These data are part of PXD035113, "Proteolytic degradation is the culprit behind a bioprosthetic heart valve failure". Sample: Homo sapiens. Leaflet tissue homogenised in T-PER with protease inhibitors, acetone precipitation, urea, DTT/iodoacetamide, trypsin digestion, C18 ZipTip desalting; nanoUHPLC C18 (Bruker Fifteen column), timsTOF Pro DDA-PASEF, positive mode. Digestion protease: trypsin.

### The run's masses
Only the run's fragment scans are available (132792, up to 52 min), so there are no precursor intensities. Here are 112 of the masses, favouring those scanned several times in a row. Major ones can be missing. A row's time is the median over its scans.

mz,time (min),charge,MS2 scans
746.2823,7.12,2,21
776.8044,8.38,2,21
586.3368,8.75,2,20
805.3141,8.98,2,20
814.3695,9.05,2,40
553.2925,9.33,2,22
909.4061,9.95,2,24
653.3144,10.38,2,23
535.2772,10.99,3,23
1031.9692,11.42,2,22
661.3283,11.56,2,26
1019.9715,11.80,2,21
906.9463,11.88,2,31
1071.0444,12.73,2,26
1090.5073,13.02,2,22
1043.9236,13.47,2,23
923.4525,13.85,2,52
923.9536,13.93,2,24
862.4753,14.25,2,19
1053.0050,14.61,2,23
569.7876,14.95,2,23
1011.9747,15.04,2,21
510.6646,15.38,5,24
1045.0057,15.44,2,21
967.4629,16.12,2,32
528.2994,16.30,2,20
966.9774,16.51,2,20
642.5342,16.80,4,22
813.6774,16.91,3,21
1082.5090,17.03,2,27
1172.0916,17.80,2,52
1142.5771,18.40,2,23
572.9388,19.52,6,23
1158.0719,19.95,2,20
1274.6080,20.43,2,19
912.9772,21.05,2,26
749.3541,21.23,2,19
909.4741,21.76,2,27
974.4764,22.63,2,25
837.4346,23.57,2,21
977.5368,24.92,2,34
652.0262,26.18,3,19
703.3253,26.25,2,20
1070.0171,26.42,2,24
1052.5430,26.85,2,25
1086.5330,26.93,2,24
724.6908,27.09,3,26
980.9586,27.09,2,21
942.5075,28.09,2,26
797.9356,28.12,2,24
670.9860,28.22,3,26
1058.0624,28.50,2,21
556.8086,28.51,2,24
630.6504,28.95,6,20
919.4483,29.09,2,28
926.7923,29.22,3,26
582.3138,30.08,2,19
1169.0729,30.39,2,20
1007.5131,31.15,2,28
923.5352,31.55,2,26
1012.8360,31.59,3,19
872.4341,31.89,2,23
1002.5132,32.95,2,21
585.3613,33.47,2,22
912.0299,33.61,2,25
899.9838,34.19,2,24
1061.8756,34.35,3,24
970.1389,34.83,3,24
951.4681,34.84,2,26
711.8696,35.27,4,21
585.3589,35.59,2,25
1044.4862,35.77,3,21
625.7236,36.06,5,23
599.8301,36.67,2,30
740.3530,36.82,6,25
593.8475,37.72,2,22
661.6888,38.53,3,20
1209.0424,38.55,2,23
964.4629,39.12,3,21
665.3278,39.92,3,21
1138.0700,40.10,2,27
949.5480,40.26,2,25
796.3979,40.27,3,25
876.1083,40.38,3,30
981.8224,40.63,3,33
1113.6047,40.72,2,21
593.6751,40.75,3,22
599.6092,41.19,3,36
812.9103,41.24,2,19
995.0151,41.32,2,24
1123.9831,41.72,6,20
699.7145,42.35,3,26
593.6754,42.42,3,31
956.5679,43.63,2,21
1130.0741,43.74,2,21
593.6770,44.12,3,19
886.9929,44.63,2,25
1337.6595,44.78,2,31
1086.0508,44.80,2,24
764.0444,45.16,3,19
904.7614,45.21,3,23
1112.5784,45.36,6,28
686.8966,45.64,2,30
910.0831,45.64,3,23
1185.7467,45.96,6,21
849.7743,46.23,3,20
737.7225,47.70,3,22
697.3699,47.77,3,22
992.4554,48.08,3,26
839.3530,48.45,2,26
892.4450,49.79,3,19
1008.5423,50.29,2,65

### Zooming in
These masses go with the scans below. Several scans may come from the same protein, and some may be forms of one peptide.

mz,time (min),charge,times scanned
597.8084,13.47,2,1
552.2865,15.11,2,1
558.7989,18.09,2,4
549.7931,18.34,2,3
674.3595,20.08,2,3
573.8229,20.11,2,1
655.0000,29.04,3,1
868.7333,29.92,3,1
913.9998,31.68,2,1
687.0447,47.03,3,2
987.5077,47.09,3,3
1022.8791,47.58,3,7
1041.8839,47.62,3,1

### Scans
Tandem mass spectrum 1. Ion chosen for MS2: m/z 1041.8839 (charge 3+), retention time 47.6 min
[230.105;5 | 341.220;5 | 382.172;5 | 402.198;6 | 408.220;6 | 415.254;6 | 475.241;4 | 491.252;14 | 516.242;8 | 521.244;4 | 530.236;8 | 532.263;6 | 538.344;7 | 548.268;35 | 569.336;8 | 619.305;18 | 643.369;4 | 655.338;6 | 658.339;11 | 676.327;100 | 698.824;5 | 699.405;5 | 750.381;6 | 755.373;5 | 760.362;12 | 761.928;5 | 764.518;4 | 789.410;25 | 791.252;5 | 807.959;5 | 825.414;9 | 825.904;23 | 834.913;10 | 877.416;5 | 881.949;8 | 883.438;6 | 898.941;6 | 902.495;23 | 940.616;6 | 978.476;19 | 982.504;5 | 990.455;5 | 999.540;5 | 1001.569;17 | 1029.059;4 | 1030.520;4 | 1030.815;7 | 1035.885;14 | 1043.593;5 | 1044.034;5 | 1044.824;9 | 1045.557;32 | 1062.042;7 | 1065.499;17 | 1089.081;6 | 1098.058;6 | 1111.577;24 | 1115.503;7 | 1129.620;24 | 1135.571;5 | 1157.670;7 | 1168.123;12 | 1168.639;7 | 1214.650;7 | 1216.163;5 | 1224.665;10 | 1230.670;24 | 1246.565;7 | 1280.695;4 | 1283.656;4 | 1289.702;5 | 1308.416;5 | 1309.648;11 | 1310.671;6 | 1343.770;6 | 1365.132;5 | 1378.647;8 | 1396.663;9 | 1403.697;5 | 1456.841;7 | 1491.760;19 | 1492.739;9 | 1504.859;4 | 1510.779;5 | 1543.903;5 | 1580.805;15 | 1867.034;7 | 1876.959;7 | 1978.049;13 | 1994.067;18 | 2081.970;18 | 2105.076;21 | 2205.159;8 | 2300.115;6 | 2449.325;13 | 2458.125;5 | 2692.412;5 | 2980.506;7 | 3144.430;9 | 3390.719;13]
Peak labels: 491.252 -> y4, 548.268 -> y5 +G, 619.305 -> y6 +A, 676.327 -> y7 +G, 789.410 -> y8 +L, 902.495 -> y9 +L, 1001.569 -> y10 +V, 1129.620 -> y11 +Q, 1230.670 -> y12 +T, 1343.770 -> y13 +L, 1456.841 -> y14 +L, 807.959 -> y16++ +AS, 760.362 -> b6, 978.476 -> b8 +AF, 1065.499 -> b9 +S, 1309.648 -> b11 +PF, 1396.663 -> b12 +S, 698.824 -> b12++, 755.373 -> b13++ +I, 1580.805 -> b14 +A, 1062.042 -> b19++, 1111.577 -> b20++ +V, 1168.123 -> b21++ +L, 1224.665 -> b22++ +L, 2692.412 -> y26-H2O, 1378.647 -> b12-H2O, 1492.739 -> b13-NH3, 825.414 -> b15-H2O++, 825.904 -> b15-NH3++, 881.949 -> b16-H2O++, 1876.959 -> b17-NH3, 2105.076 -> b19-H2O, 2205.159 -> b20-NH3, 1216.163 -> b22-NH3++, 1035.885 -> precursor-H2O+++, 341.220 -> internal QVL, 415.254 -> internal SLLT
Ranking:
1. K(+57.02)VETNMAFSPFSIASLLTQVLLGAGENTK, probability 25%
2. KVETNM(+57.02)AFSPFSIASLLTQVLLGAGENTK, probability 20%
3. KVE(+57.02)TNMAFSPFSIASLLTQVLLGAGENTK, probability 20%
4. other, probability 35%
Protein: Plasma protease C1 inhibitor (SERPING1, P05155), if the peptide is right

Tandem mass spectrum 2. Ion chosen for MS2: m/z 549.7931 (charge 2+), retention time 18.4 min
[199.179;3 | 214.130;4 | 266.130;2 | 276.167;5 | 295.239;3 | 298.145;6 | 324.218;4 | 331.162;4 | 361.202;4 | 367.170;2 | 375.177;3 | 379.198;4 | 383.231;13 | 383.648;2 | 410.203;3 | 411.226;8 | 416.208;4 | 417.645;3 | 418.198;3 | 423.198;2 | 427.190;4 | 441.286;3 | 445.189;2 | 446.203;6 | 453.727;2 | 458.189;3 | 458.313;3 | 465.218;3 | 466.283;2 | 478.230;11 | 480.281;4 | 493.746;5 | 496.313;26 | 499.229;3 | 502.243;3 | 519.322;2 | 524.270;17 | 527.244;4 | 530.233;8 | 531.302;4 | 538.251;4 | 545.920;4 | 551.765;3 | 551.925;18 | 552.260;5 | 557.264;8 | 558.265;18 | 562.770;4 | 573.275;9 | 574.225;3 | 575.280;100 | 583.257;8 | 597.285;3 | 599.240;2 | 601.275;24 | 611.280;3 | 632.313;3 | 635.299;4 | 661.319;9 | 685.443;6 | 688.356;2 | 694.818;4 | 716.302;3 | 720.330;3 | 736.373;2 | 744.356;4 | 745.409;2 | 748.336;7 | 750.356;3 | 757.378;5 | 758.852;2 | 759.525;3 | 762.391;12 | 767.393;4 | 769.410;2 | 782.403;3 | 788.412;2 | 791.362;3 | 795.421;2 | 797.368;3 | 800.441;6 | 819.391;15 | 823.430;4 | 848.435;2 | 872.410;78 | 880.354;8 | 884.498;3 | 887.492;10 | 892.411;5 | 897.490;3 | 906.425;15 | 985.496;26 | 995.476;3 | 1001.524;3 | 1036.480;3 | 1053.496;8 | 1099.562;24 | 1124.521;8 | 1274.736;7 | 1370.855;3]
Peak labels: 276.167 -> y2 +TR, 478.230 -> y4 +SD, 575.280 -> y5 +P, 688.356 -> y6 +L, 757.378 -> y7 +S(-18.01), 379.198 -> y7++, 872.410 -> y8 +D, 985.496 -> y9 +L, 411.226 -> b4, 823.430 -> b8, 557.264 -> y5-H2O, 199.179 -> a2, 383.231 -> a4, 795.421 -> a8
Ranking:
1. LLDS(-18.01)LPSDTR, probability 85%
2. other, probability 15%
Protein: Plasma protease C1 inhibitor (SERPING1, P05155)

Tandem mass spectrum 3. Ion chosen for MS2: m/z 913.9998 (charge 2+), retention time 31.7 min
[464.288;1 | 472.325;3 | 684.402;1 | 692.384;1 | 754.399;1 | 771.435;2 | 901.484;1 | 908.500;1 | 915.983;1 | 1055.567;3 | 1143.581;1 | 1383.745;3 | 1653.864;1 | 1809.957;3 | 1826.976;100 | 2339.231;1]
Peak labels: 472.325 -> y4, 684.402 -> y6 +PD, 771.435 -> y7 +S, 908.500 -> y8 +H, 1055.567 -> y9 +F, 1383.745 -> y12 +SQI, 692.384 -> y12++, 1143.581 -> b11, 1653.864 -> y15-NH3, 754.399 -> b8-H2O, 901.484 -> b9-H2O, 1826.976 -> precursor
Ranking:
1. GVTSVSQIFHSPDLAIR, probability 90%
Protein: Plasma protease C1 inhibitor (SERPING1, P05155)

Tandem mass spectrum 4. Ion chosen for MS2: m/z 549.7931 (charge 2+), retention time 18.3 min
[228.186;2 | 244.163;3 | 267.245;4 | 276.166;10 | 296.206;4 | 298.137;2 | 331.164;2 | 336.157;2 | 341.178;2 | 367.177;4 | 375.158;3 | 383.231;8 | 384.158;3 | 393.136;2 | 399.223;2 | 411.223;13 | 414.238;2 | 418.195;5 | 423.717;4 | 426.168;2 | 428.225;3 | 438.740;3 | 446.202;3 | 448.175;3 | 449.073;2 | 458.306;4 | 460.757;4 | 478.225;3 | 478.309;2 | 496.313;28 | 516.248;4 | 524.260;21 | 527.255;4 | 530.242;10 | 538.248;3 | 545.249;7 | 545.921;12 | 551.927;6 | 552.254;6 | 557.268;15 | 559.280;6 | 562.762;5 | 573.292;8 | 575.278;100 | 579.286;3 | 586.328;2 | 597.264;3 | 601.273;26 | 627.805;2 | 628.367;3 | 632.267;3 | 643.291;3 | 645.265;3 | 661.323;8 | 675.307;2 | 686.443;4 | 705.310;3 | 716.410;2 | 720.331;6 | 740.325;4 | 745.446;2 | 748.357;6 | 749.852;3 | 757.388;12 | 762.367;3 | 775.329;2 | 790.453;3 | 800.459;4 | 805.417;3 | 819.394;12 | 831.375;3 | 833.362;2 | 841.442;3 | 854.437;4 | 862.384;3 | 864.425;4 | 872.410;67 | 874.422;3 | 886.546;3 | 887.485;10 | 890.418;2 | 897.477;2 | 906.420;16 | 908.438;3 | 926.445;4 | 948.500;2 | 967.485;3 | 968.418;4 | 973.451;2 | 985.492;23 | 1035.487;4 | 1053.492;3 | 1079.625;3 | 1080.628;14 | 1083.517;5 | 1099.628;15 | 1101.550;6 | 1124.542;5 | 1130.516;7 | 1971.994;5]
The same precursor as scan 2 and at about the same time. Recurring here: scan 2's b4, y2, y4, y5, y7, y8 and y9.
Peak labels: 276.166 -> y2 +TR, 478.225 -> y4 +SD, 575.278 -> y5 +P, 757.388 -> y7 +S(-18.01)L, 872.410 -> y8 +D, 985.492 -> y9 +L, 411.223 -> b4, 557.268 -> y5-H2O, 967.485 -> y9-H2O, 383.231 -> a4, 298.137 -> internal LDS(-18.01)
Ranking:
1. LLDS(-18.01)LPSDTR, probability 80%
2. LLD(-18.01)SLPSDTR, probability 5%
3. other, probability 15%
Protein: Plasma protease C1 inhibitor (SERPING1, P05155)

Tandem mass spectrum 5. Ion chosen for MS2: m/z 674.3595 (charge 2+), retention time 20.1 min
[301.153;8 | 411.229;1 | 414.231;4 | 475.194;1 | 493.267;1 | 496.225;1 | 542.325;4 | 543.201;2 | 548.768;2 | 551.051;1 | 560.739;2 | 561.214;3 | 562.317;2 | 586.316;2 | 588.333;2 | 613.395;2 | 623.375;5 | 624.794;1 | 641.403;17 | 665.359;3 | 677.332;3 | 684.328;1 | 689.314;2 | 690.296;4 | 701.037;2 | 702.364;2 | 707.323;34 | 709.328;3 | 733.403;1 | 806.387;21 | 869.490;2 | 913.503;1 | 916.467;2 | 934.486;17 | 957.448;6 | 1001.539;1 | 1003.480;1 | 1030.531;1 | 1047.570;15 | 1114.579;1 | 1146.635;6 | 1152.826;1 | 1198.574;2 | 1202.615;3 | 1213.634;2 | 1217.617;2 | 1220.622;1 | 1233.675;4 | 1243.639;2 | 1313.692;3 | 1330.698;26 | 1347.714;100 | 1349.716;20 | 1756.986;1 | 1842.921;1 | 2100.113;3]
Peak labels: 707.323 -> y6, 806.387 -> y7 +V, 934.486 -> y8 +K, 1047.570 -> y9 +I, 1146.635 -> y10 +V, 1233.675 -> y11 +S, 301.153 -> b3 +NSV, 414.231 -> b4 +I, 542.325 -> b5 +K, 641.403 -> b6 +V, 869.490 -> b8 +PM, 1114.579 -> b10 +MN, 689.314 -> y6-H2O, 690.296 -> y6-NH3, 916.467 -> y8-H2O, 1030.531 -> y9-NH3, 665.359 -> precursor-H2O++, 1347.714 -> precursor, 561.214 -> internal PMMNS
Ranking:
1. NSVIKVPMMNSK, probability 99%
Protein: Plasma protease C1 inhibitor (SERPING1, P05155)

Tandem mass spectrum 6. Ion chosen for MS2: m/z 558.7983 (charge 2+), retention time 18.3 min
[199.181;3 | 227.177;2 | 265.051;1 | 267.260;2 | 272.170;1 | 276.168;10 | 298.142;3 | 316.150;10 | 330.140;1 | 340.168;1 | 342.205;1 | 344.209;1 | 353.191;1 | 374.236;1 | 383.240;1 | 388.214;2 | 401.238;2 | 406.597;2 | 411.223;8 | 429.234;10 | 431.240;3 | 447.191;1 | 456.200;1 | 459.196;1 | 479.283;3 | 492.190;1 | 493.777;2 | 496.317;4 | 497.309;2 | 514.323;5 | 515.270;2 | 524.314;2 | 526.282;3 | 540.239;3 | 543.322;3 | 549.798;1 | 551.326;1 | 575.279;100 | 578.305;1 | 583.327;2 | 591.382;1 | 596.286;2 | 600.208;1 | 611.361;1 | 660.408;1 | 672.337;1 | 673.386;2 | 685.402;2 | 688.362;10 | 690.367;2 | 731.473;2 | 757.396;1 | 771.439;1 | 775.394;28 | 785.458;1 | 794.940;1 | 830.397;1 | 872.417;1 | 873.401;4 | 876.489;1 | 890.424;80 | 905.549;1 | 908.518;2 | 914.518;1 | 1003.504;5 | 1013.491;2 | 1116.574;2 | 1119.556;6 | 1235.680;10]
Relative to scan 2, this peptide measures about 18.01 Da heavier. Recurring here: that scan's y2, y5 and y6. Moved by the same mass: that scan's b4 to 429.234, y7 to 775.394, y8 to 890.424, y9 to 1003.504.
Peak labels: 276.168 -> y2 +TR, 575.279 -> y5 +PSD, 688.362 -> y6 +L, 775.394 -> y7 +S, 890.424 -> y8 +D, 1003.504 -> y9 +L, 227.177 -> b2 +LL, 342.205 -> b3 +D, 429.234 -> b4 +S, 872.417 -> y8-H2O, 873.401 -> y8-NH3, 411.223 -> b4-H2O, 524.314 -> b5-H2O, 199.181 -> a2, 401.238 -> a4, 549.798 -> precursor-H2O++, 298.142 -> internal LDS-H2O, 316.150 -> internal LDS
Ranking:
1. LLDSLPSDTR, probability 99%
Protein: Plasma protease C1 inhibitor (SERPING1, P05155)

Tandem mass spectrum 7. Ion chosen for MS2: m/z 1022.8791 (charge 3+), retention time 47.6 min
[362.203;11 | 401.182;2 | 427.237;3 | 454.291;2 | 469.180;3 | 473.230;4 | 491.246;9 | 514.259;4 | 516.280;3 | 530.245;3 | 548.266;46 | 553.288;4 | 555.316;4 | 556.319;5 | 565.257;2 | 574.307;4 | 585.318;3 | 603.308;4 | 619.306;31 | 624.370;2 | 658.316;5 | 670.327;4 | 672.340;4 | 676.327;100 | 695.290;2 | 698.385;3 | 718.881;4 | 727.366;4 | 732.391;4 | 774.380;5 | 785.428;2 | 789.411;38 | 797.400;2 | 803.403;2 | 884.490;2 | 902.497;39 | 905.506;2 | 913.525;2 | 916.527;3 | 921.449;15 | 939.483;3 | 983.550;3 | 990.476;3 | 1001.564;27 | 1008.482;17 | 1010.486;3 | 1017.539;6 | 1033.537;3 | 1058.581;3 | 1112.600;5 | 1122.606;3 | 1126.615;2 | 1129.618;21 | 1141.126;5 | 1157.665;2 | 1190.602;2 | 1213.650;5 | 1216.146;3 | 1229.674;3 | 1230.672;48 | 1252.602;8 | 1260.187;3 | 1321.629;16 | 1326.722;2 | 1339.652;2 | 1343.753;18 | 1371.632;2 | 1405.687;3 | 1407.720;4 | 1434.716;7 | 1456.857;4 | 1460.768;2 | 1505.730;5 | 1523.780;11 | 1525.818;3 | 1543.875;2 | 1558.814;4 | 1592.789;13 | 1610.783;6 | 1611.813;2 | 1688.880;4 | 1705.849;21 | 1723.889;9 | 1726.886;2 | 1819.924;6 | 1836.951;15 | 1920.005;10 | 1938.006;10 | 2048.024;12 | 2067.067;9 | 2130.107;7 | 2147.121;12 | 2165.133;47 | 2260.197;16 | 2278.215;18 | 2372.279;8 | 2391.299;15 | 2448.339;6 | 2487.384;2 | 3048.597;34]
Peak labels: 362.203 -> y3 +NTK, 491.246 -> y4 +E, 548.266 -> y5 +G, 619.306 -> y6 +A, 676.327 -> y7 +G, 789.411 -> y8 +L, 902.497 -> y9 +L, 1001.564 -> y10 +V, 1129.618 -> y11 +Q, 1230.672 -> y12 +T, 1343.753 -> y13 +L, 1456.857 -> y14 +L, 1543.875 -> y15 +S, 774.380 -> b7, 921.449 -> b8 +F, 1008.482 -> b9 +S, 1252.602 -> b11 +PF, 1339.652 -> b12 +S, 670.327 -> b12++, 1610.783 -> b15 +IAS, 1723.889 -> b16 +L, 1836.951 -> b17 +L, 1938.006 -> b18 +T, 1033.537 -> b19++ +Q, 2165.133 -> b20 +V, 2278.215 -> b21 +L, 2391.299 -> b22 +L, 2448.339 -> b23 +G, 1260.187 -> b24++ +A, 1460.768 -> b28++, 473.230 -> y4-H2O, 658.316 -> y7-H2O, 884.490 -> y9-H2O, 983.550 -> y10-H2O, 1112.600 -> y11-NH3, 1213.650 -> y12-NH3, 1326.722 -> y13-NH3, 990.476 -> b9-H2O, 1321.629 -> b12-H2O, 1434.716 -> b13-H2O, 1505.730 -> b14-H2O, 1592.789 -> b15-H2O, 1705.849 -> b16-H2O, 1819.924 -> b17-NH3, 1920.005 -> b18-H2O, 2147.121 -> b20-H2O, 2260.197 -> b21-H2O, 1216.146 -> b23-NH3++, 516.280 -> internal PFSIA
Ranking:
1. KVETNMAFSPFSIASLLTQVLLGAGENTK, probability 99%
Protein: Plasma protease C1 inhibitor (SERPING1, P05155)

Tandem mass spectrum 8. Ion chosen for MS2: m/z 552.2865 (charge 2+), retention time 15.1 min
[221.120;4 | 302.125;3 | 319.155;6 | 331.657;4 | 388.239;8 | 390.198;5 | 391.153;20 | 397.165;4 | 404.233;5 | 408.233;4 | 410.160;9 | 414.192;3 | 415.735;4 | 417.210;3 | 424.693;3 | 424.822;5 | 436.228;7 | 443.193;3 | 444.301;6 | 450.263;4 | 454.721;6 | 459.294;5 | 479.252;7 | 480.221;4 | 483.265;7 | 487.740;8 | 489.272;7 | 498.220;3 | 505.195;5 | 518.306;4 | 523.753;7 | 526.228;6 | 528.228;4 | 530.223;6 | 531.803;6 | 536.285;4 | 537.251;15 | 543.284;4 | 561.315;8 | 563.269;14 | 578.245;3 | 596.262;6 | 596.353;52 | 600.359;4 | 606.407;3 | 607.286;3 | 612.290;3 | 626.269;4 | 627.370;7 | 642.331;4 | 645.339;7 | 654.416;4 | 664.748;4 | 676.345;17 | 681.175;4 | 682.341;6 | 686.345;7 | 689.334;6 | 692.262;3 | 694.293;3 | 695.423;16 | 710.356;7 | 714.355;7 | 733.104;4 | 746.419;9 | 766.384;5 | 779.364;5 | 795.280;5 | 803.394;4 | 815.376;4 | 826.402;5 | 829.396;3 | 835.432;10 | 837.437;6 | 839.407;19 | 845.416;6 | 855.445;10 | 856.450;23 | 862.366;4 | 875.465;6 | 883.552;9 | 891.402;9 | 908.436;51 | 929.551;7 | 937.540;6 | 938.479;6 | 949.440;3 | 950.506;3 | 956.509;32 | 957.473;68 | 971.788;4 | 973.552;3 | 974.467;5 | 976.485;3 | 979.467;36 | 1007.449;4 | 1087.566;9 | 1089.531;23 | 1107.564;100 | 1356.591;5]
Peak labels: 459.294 -> y4, 596.353 -> y5 +H, 695.423 -> y6 +V, 855.445 -> y7 +C(+57.02), 956.509 -> y8 +T, 957.473 -> b8, 938.479 -> y8-H2O, 543.284 -> precursor-H2O++, 397.165 -> internal C(+57.02)VH
Ranking:
1. FTC(+57.02)VHQALK, probability 99%
Protein: Plasma protease C1 inhibitor (SERPING1, P05155)

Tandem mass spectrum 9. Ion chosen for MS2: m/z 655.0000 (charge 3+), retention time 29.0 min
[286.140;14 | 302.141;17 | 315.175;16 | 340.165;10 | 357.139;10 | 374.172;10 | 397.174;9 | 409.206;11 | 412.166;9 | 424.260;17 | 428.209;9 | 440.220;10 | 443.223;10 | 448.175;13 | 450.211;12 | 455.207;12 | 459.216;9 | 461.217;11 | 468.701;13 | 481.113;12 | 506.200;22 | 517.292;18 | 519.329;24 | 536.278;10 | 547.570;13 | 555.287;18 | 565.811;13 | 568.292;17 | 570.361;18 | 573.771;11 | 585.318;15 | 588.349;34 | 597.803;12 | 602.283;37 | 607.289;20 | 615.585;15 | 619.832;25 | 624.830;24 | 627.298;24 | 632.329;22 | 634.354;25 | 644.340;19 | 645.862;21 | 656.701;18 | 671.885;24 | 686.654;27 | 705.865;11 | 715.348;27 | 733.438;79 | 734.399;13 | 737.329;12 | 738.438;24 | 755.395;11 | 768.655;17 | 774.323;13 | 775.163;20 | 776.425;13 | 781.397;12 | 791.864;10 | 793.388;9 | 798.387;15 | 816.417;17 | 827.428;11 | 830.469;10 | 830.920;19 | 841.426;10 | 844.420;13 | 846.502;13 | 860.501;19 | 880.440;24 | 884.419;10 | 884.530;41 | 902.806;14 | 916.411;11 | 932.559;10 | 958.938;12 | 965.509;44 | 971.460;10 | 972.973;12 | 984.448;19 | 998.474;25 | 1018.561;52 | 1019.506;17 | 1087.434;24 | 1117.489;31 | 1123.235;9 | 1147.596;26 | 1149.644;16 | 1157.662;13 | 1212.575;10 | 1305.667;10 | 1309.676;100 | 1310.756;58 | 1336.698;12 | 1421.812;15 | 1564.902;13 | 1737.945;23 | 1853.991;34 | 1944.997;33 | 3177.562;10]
Peak labels: 519.329 -> y4, 634.354 -> y5 +D, 733.438 -> y6 +V, 846.502 -> y7 +L, 1018.561 -> y9 +GD, 1147.596 -> y10 +E, 624.830 -> y11++ +T, 715.348 -> b6, 1117.489 -> b10, 830.920 -> y15-H2O++, 798.387 -> b7-H2O, 984.448 -> b9-H2O, 1212.575 -> b11-H2O
Ranking:
1. FHSETLTEGDLVDLMKK, probability 90%
Protein: Carbonyl reductase [NADPH] 3 (CBR3, O75828)

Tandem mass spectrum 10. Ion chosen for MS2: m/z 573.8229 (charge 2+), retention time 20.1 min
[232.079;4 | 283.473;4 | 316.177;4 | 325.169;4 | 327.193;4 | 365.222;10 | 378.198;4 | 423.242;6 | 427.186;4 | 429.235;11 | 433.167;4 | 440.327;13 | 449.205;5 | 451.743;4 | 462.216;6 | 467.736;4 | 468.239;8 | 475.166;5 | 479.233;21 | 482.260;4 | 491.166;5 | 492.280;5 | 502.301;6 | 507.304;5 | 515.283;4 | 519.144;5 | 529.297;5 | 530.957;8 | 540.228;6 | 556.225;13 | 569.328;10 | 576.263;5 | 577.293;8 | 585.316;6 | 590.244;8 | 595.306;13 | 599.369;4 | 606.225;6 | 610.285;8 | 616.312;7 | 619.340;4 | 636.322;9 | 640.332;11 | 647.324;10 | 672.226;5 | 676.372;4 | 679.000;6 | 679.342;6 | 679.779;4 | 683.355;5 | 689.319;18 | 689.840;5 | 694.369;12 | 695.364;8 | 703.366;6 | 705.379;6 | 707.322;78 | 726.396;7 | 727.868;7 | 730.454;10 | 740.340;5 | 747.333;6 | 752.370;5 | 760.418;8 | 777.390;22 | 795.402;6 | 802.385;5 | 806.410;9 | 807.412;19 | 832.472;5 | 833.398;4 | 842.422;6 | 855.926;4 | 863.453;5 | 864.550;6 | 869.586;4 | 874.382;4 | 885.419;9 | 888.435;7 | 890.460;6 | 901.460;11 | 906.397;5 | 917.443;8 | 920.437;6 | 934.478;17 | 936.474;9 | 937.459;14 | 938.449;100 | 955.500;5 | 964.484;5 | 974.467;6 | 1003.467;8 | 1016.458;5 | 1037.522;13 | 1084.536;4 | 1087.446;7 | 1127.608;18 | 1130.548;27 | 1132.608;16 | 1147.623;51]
Peak labels: no assignments
Ranking: unknown

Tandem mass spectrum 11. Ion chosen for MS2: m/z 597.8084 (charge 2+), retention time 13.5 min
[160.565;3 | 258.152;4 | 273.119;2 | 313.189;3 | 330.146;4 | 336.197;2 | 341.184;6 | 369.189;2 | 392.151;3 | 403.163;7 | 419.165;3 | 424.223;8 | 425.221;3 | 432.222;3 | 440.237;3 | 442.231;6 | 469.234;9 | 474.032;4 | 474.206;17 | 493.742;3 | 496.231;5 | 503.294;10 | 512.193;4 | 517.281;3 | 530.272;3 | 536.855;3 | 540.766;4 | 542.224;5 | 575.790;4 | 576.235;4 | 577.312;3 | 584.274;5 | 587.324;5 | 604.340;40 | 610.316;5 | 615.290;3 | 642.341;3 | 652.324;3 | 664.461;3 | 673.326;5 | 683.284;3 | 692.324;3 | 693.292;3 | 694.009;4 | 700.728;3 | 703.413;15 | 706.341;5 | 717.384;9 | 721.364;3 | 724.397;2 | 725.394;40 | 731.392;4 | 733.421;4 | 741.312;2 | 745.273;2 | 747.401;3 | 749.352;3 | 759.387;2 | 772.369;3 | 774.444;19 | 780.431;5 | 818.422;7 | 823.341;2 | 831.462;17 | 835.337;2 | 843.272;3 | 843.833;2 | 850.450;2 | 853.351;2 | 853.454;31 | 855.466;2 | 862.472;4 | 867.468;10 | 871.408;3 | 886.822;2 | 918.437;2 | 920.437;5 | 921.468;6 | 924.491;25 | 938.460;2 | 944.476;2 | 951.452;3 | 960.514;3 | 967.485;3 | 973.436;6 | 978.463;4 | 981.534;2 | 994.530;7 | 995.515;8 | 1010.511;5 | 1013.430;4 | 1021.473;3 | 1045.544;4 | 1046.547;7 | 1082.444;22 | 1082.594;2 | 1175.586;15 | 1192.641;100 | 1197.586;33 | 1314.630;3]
Peak labels: 503.294 -> y4, 604.340 -> y5 +T, 703.413 -> y6 +V, 774.444 -> y7 +A, 831.462 -> y8 +G, 994.530 -> y9 +Y, 692.324 -> b7, 403.163 -> b4-H2O
Ranking:
1. EAYGAVTQTVR, probability 99%
Protein: Phosphomevalonate kinase (PMVK, Q15126)

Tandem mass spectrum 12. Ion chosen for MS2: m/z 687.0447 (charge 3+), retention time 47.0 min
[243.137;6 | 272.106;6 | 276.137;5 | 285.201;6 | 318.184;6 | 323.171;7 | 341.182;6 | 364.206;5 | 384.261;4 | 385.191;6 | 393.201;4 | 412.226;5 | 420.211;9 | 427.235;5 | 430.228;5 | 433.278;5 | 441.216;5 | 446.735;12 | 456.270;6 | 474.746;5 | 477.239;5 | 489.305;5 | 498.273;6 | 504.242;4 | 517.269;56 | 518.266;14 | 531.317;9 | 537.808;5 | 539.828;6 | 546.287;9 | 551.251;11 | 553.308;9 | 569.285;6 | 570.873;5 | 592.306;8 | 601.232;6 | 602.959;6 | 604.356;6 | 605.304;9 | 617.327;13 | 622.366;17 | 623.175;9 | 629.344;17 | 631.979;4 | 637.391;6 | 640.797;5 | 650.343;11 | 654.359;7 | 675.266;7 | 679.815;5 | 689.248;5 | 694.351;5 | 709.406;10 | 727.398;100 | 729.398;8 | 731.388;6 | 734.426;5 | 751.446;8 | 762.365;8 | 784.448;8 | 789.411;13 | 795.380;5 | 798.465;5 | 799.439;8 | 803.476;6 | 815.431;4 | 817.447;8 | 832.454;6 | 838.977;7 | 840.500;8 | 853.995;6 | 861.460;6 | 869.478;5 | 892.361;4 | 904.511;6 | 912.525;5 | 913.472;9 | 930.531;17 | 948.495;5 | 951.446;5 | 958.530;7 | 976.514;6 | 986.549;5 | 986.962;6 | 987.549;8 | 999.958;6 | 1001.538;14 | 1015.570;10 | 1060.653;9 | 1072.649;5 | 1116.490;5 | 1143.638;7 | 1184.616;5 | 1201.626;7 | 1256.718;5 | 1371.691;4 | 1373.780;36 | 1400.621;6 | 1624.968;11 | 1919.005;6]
Peak labels: 420.211 -> y4, 517.269 -> y5 +P, 727.398 -> y7 +PL, 364.206 -> y7++, 840.500 -> y8 +I, 243.137 -> b2 +LE, 518.266 -> b4 +QF, 617.327 -> b5 +V, 817.447 -> b7 +SI, 930.531 -> b8 +L, 412.226 -> y8-NH3++, 799.439 -> b7-H2O, 912.525 -> b8-H2O, 1201.626 -> b11-H2O, 341.182 -> internal PDK
Ranking:
1. LEQFVSILMASIPLPDKAS, probability 90%
Protein: Purine nucleoside phosphorylase (PNP, P00491)

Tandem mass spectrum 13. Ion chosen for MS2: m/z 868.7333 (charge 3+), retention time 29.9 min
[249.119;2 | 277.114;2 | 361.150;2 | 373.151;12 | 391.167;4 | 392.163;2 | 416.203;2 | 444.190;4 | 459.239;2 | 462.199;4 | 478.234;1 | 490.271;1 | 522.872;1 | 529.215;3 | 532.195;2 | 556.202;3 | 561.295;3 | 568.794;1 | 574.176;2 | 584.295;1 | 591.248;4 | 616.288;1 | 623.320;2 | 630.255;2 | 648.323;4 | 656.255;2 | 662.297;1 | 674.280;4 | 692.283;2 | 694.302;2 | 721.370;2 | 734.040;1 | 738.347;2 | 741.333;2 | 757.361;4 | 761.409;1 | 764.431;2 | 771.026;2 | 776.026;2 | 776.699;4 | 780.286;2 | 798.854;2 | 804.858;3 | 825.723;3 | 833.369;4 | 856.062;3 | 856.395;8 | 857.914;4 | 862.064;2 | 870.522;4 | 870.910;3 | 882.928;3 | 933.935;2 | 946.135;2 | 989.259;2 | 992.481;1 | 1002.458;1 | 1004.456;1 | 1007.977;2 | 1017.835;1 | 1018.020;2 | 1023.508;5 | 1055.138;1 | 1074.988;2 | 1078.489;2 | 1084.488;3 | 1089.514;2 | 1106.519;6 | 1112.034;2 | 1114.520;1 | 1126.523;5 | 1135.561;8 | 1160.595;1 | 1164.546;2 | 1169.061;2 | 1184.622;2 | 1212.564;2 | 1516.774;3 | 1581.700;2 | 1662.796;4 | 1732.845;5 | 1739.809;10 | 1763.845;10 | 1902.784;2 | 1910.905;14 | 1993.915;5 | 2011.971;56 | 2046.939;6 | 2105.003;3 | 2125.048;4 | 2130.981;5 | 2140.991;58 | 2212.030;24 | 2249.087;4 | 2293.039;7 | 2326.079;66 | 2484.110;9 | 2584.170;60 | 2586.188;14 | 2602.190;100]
Peak labels: no assignments
Ranking: none found

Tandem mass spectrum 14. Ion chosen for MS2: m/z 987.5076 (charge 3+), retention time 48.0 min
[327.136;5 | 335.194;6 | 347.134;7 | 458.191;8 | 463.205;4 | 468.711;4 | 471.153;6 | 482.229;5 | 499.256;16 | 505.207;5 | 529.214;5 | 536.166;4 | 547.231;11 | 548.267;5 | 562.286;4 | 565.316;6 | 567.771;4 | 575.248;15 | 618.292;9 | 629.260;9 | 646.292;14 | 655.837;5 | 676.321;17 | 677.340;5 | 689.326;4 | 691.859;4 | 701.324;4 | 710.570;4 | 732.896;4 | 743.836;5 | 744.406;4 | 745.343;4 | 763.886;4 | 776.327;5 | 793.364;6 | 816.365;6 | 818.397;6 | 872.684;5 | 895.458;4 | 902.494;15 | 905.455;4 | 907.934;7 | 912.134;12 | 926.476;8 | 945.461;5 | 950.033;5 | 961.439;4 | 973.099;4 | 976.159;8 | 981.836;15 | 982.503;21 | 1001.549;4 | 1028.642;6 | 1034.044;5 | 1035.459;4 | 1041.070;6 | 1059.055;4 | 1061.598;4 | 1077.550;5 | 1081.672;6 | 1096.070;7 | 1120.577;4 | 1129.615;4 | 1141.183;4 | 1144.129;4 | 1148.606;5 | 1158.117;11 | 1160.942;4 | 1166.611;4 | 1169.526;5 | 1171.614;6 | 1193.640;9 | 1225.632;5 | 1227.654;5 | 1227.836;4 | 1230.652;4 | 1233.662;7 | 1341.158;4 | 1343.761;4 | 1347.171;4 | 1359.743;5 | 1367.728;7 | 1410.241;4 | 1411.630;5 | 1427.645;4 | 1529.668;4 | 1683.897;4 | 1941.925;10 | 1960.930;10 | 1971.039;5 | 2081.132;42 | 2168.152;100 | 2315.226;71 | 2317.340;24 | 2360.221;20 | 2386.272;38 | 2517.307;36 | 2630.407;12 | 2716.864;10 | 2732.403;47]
Peak labels: no assignments
Ranking: unassigned

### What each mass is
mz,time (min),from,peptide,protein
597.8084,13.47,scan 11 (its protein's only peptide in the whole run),EAYGAVTQTVR,PMVK (rests on one peptide)
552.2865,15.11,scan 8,FTC(+57.02)VHQALK,SERPING1
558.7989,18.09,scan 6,LLDSLPSDTR,SERPING1
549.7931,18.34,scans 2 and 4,LLDS(-18.01)LPSDTR,SERPING1
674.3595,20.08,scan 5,NSVIKVPMMNSK,SERPING1
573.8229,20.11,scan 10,unassigned,-
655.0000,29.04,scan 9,FHSETLTEGDLVDLMKK,CBR3
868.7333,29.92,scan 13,unassigned,-
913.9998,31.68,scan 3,GVTSVSQIFHSPDLAIR,SERPING1
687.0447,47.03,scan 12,LEQFVSILMASIPLPDKAS,PNP
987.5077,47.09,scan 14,unassigned,-
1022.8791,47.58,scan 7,KVETNMAFSPFSIASLLTQVLLGAGENTK,SERPING1
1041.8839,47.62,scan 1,K(+57.02)VETNMAFSPFSIASLLTQVLLGAGENTK (only a guess),"SERPING1, if the peptide is right"

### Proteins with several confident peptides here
- Scans 2, 3, 4, 5, 6, 7 and 8: 5 peptides of Plasma protease C1 inhibitor (SERPING1, P05155). These scans cover residues 162-190, 203-211, 217-233, 277-286 and 317-328 of its 500 residues. Scan 1 may belong here too.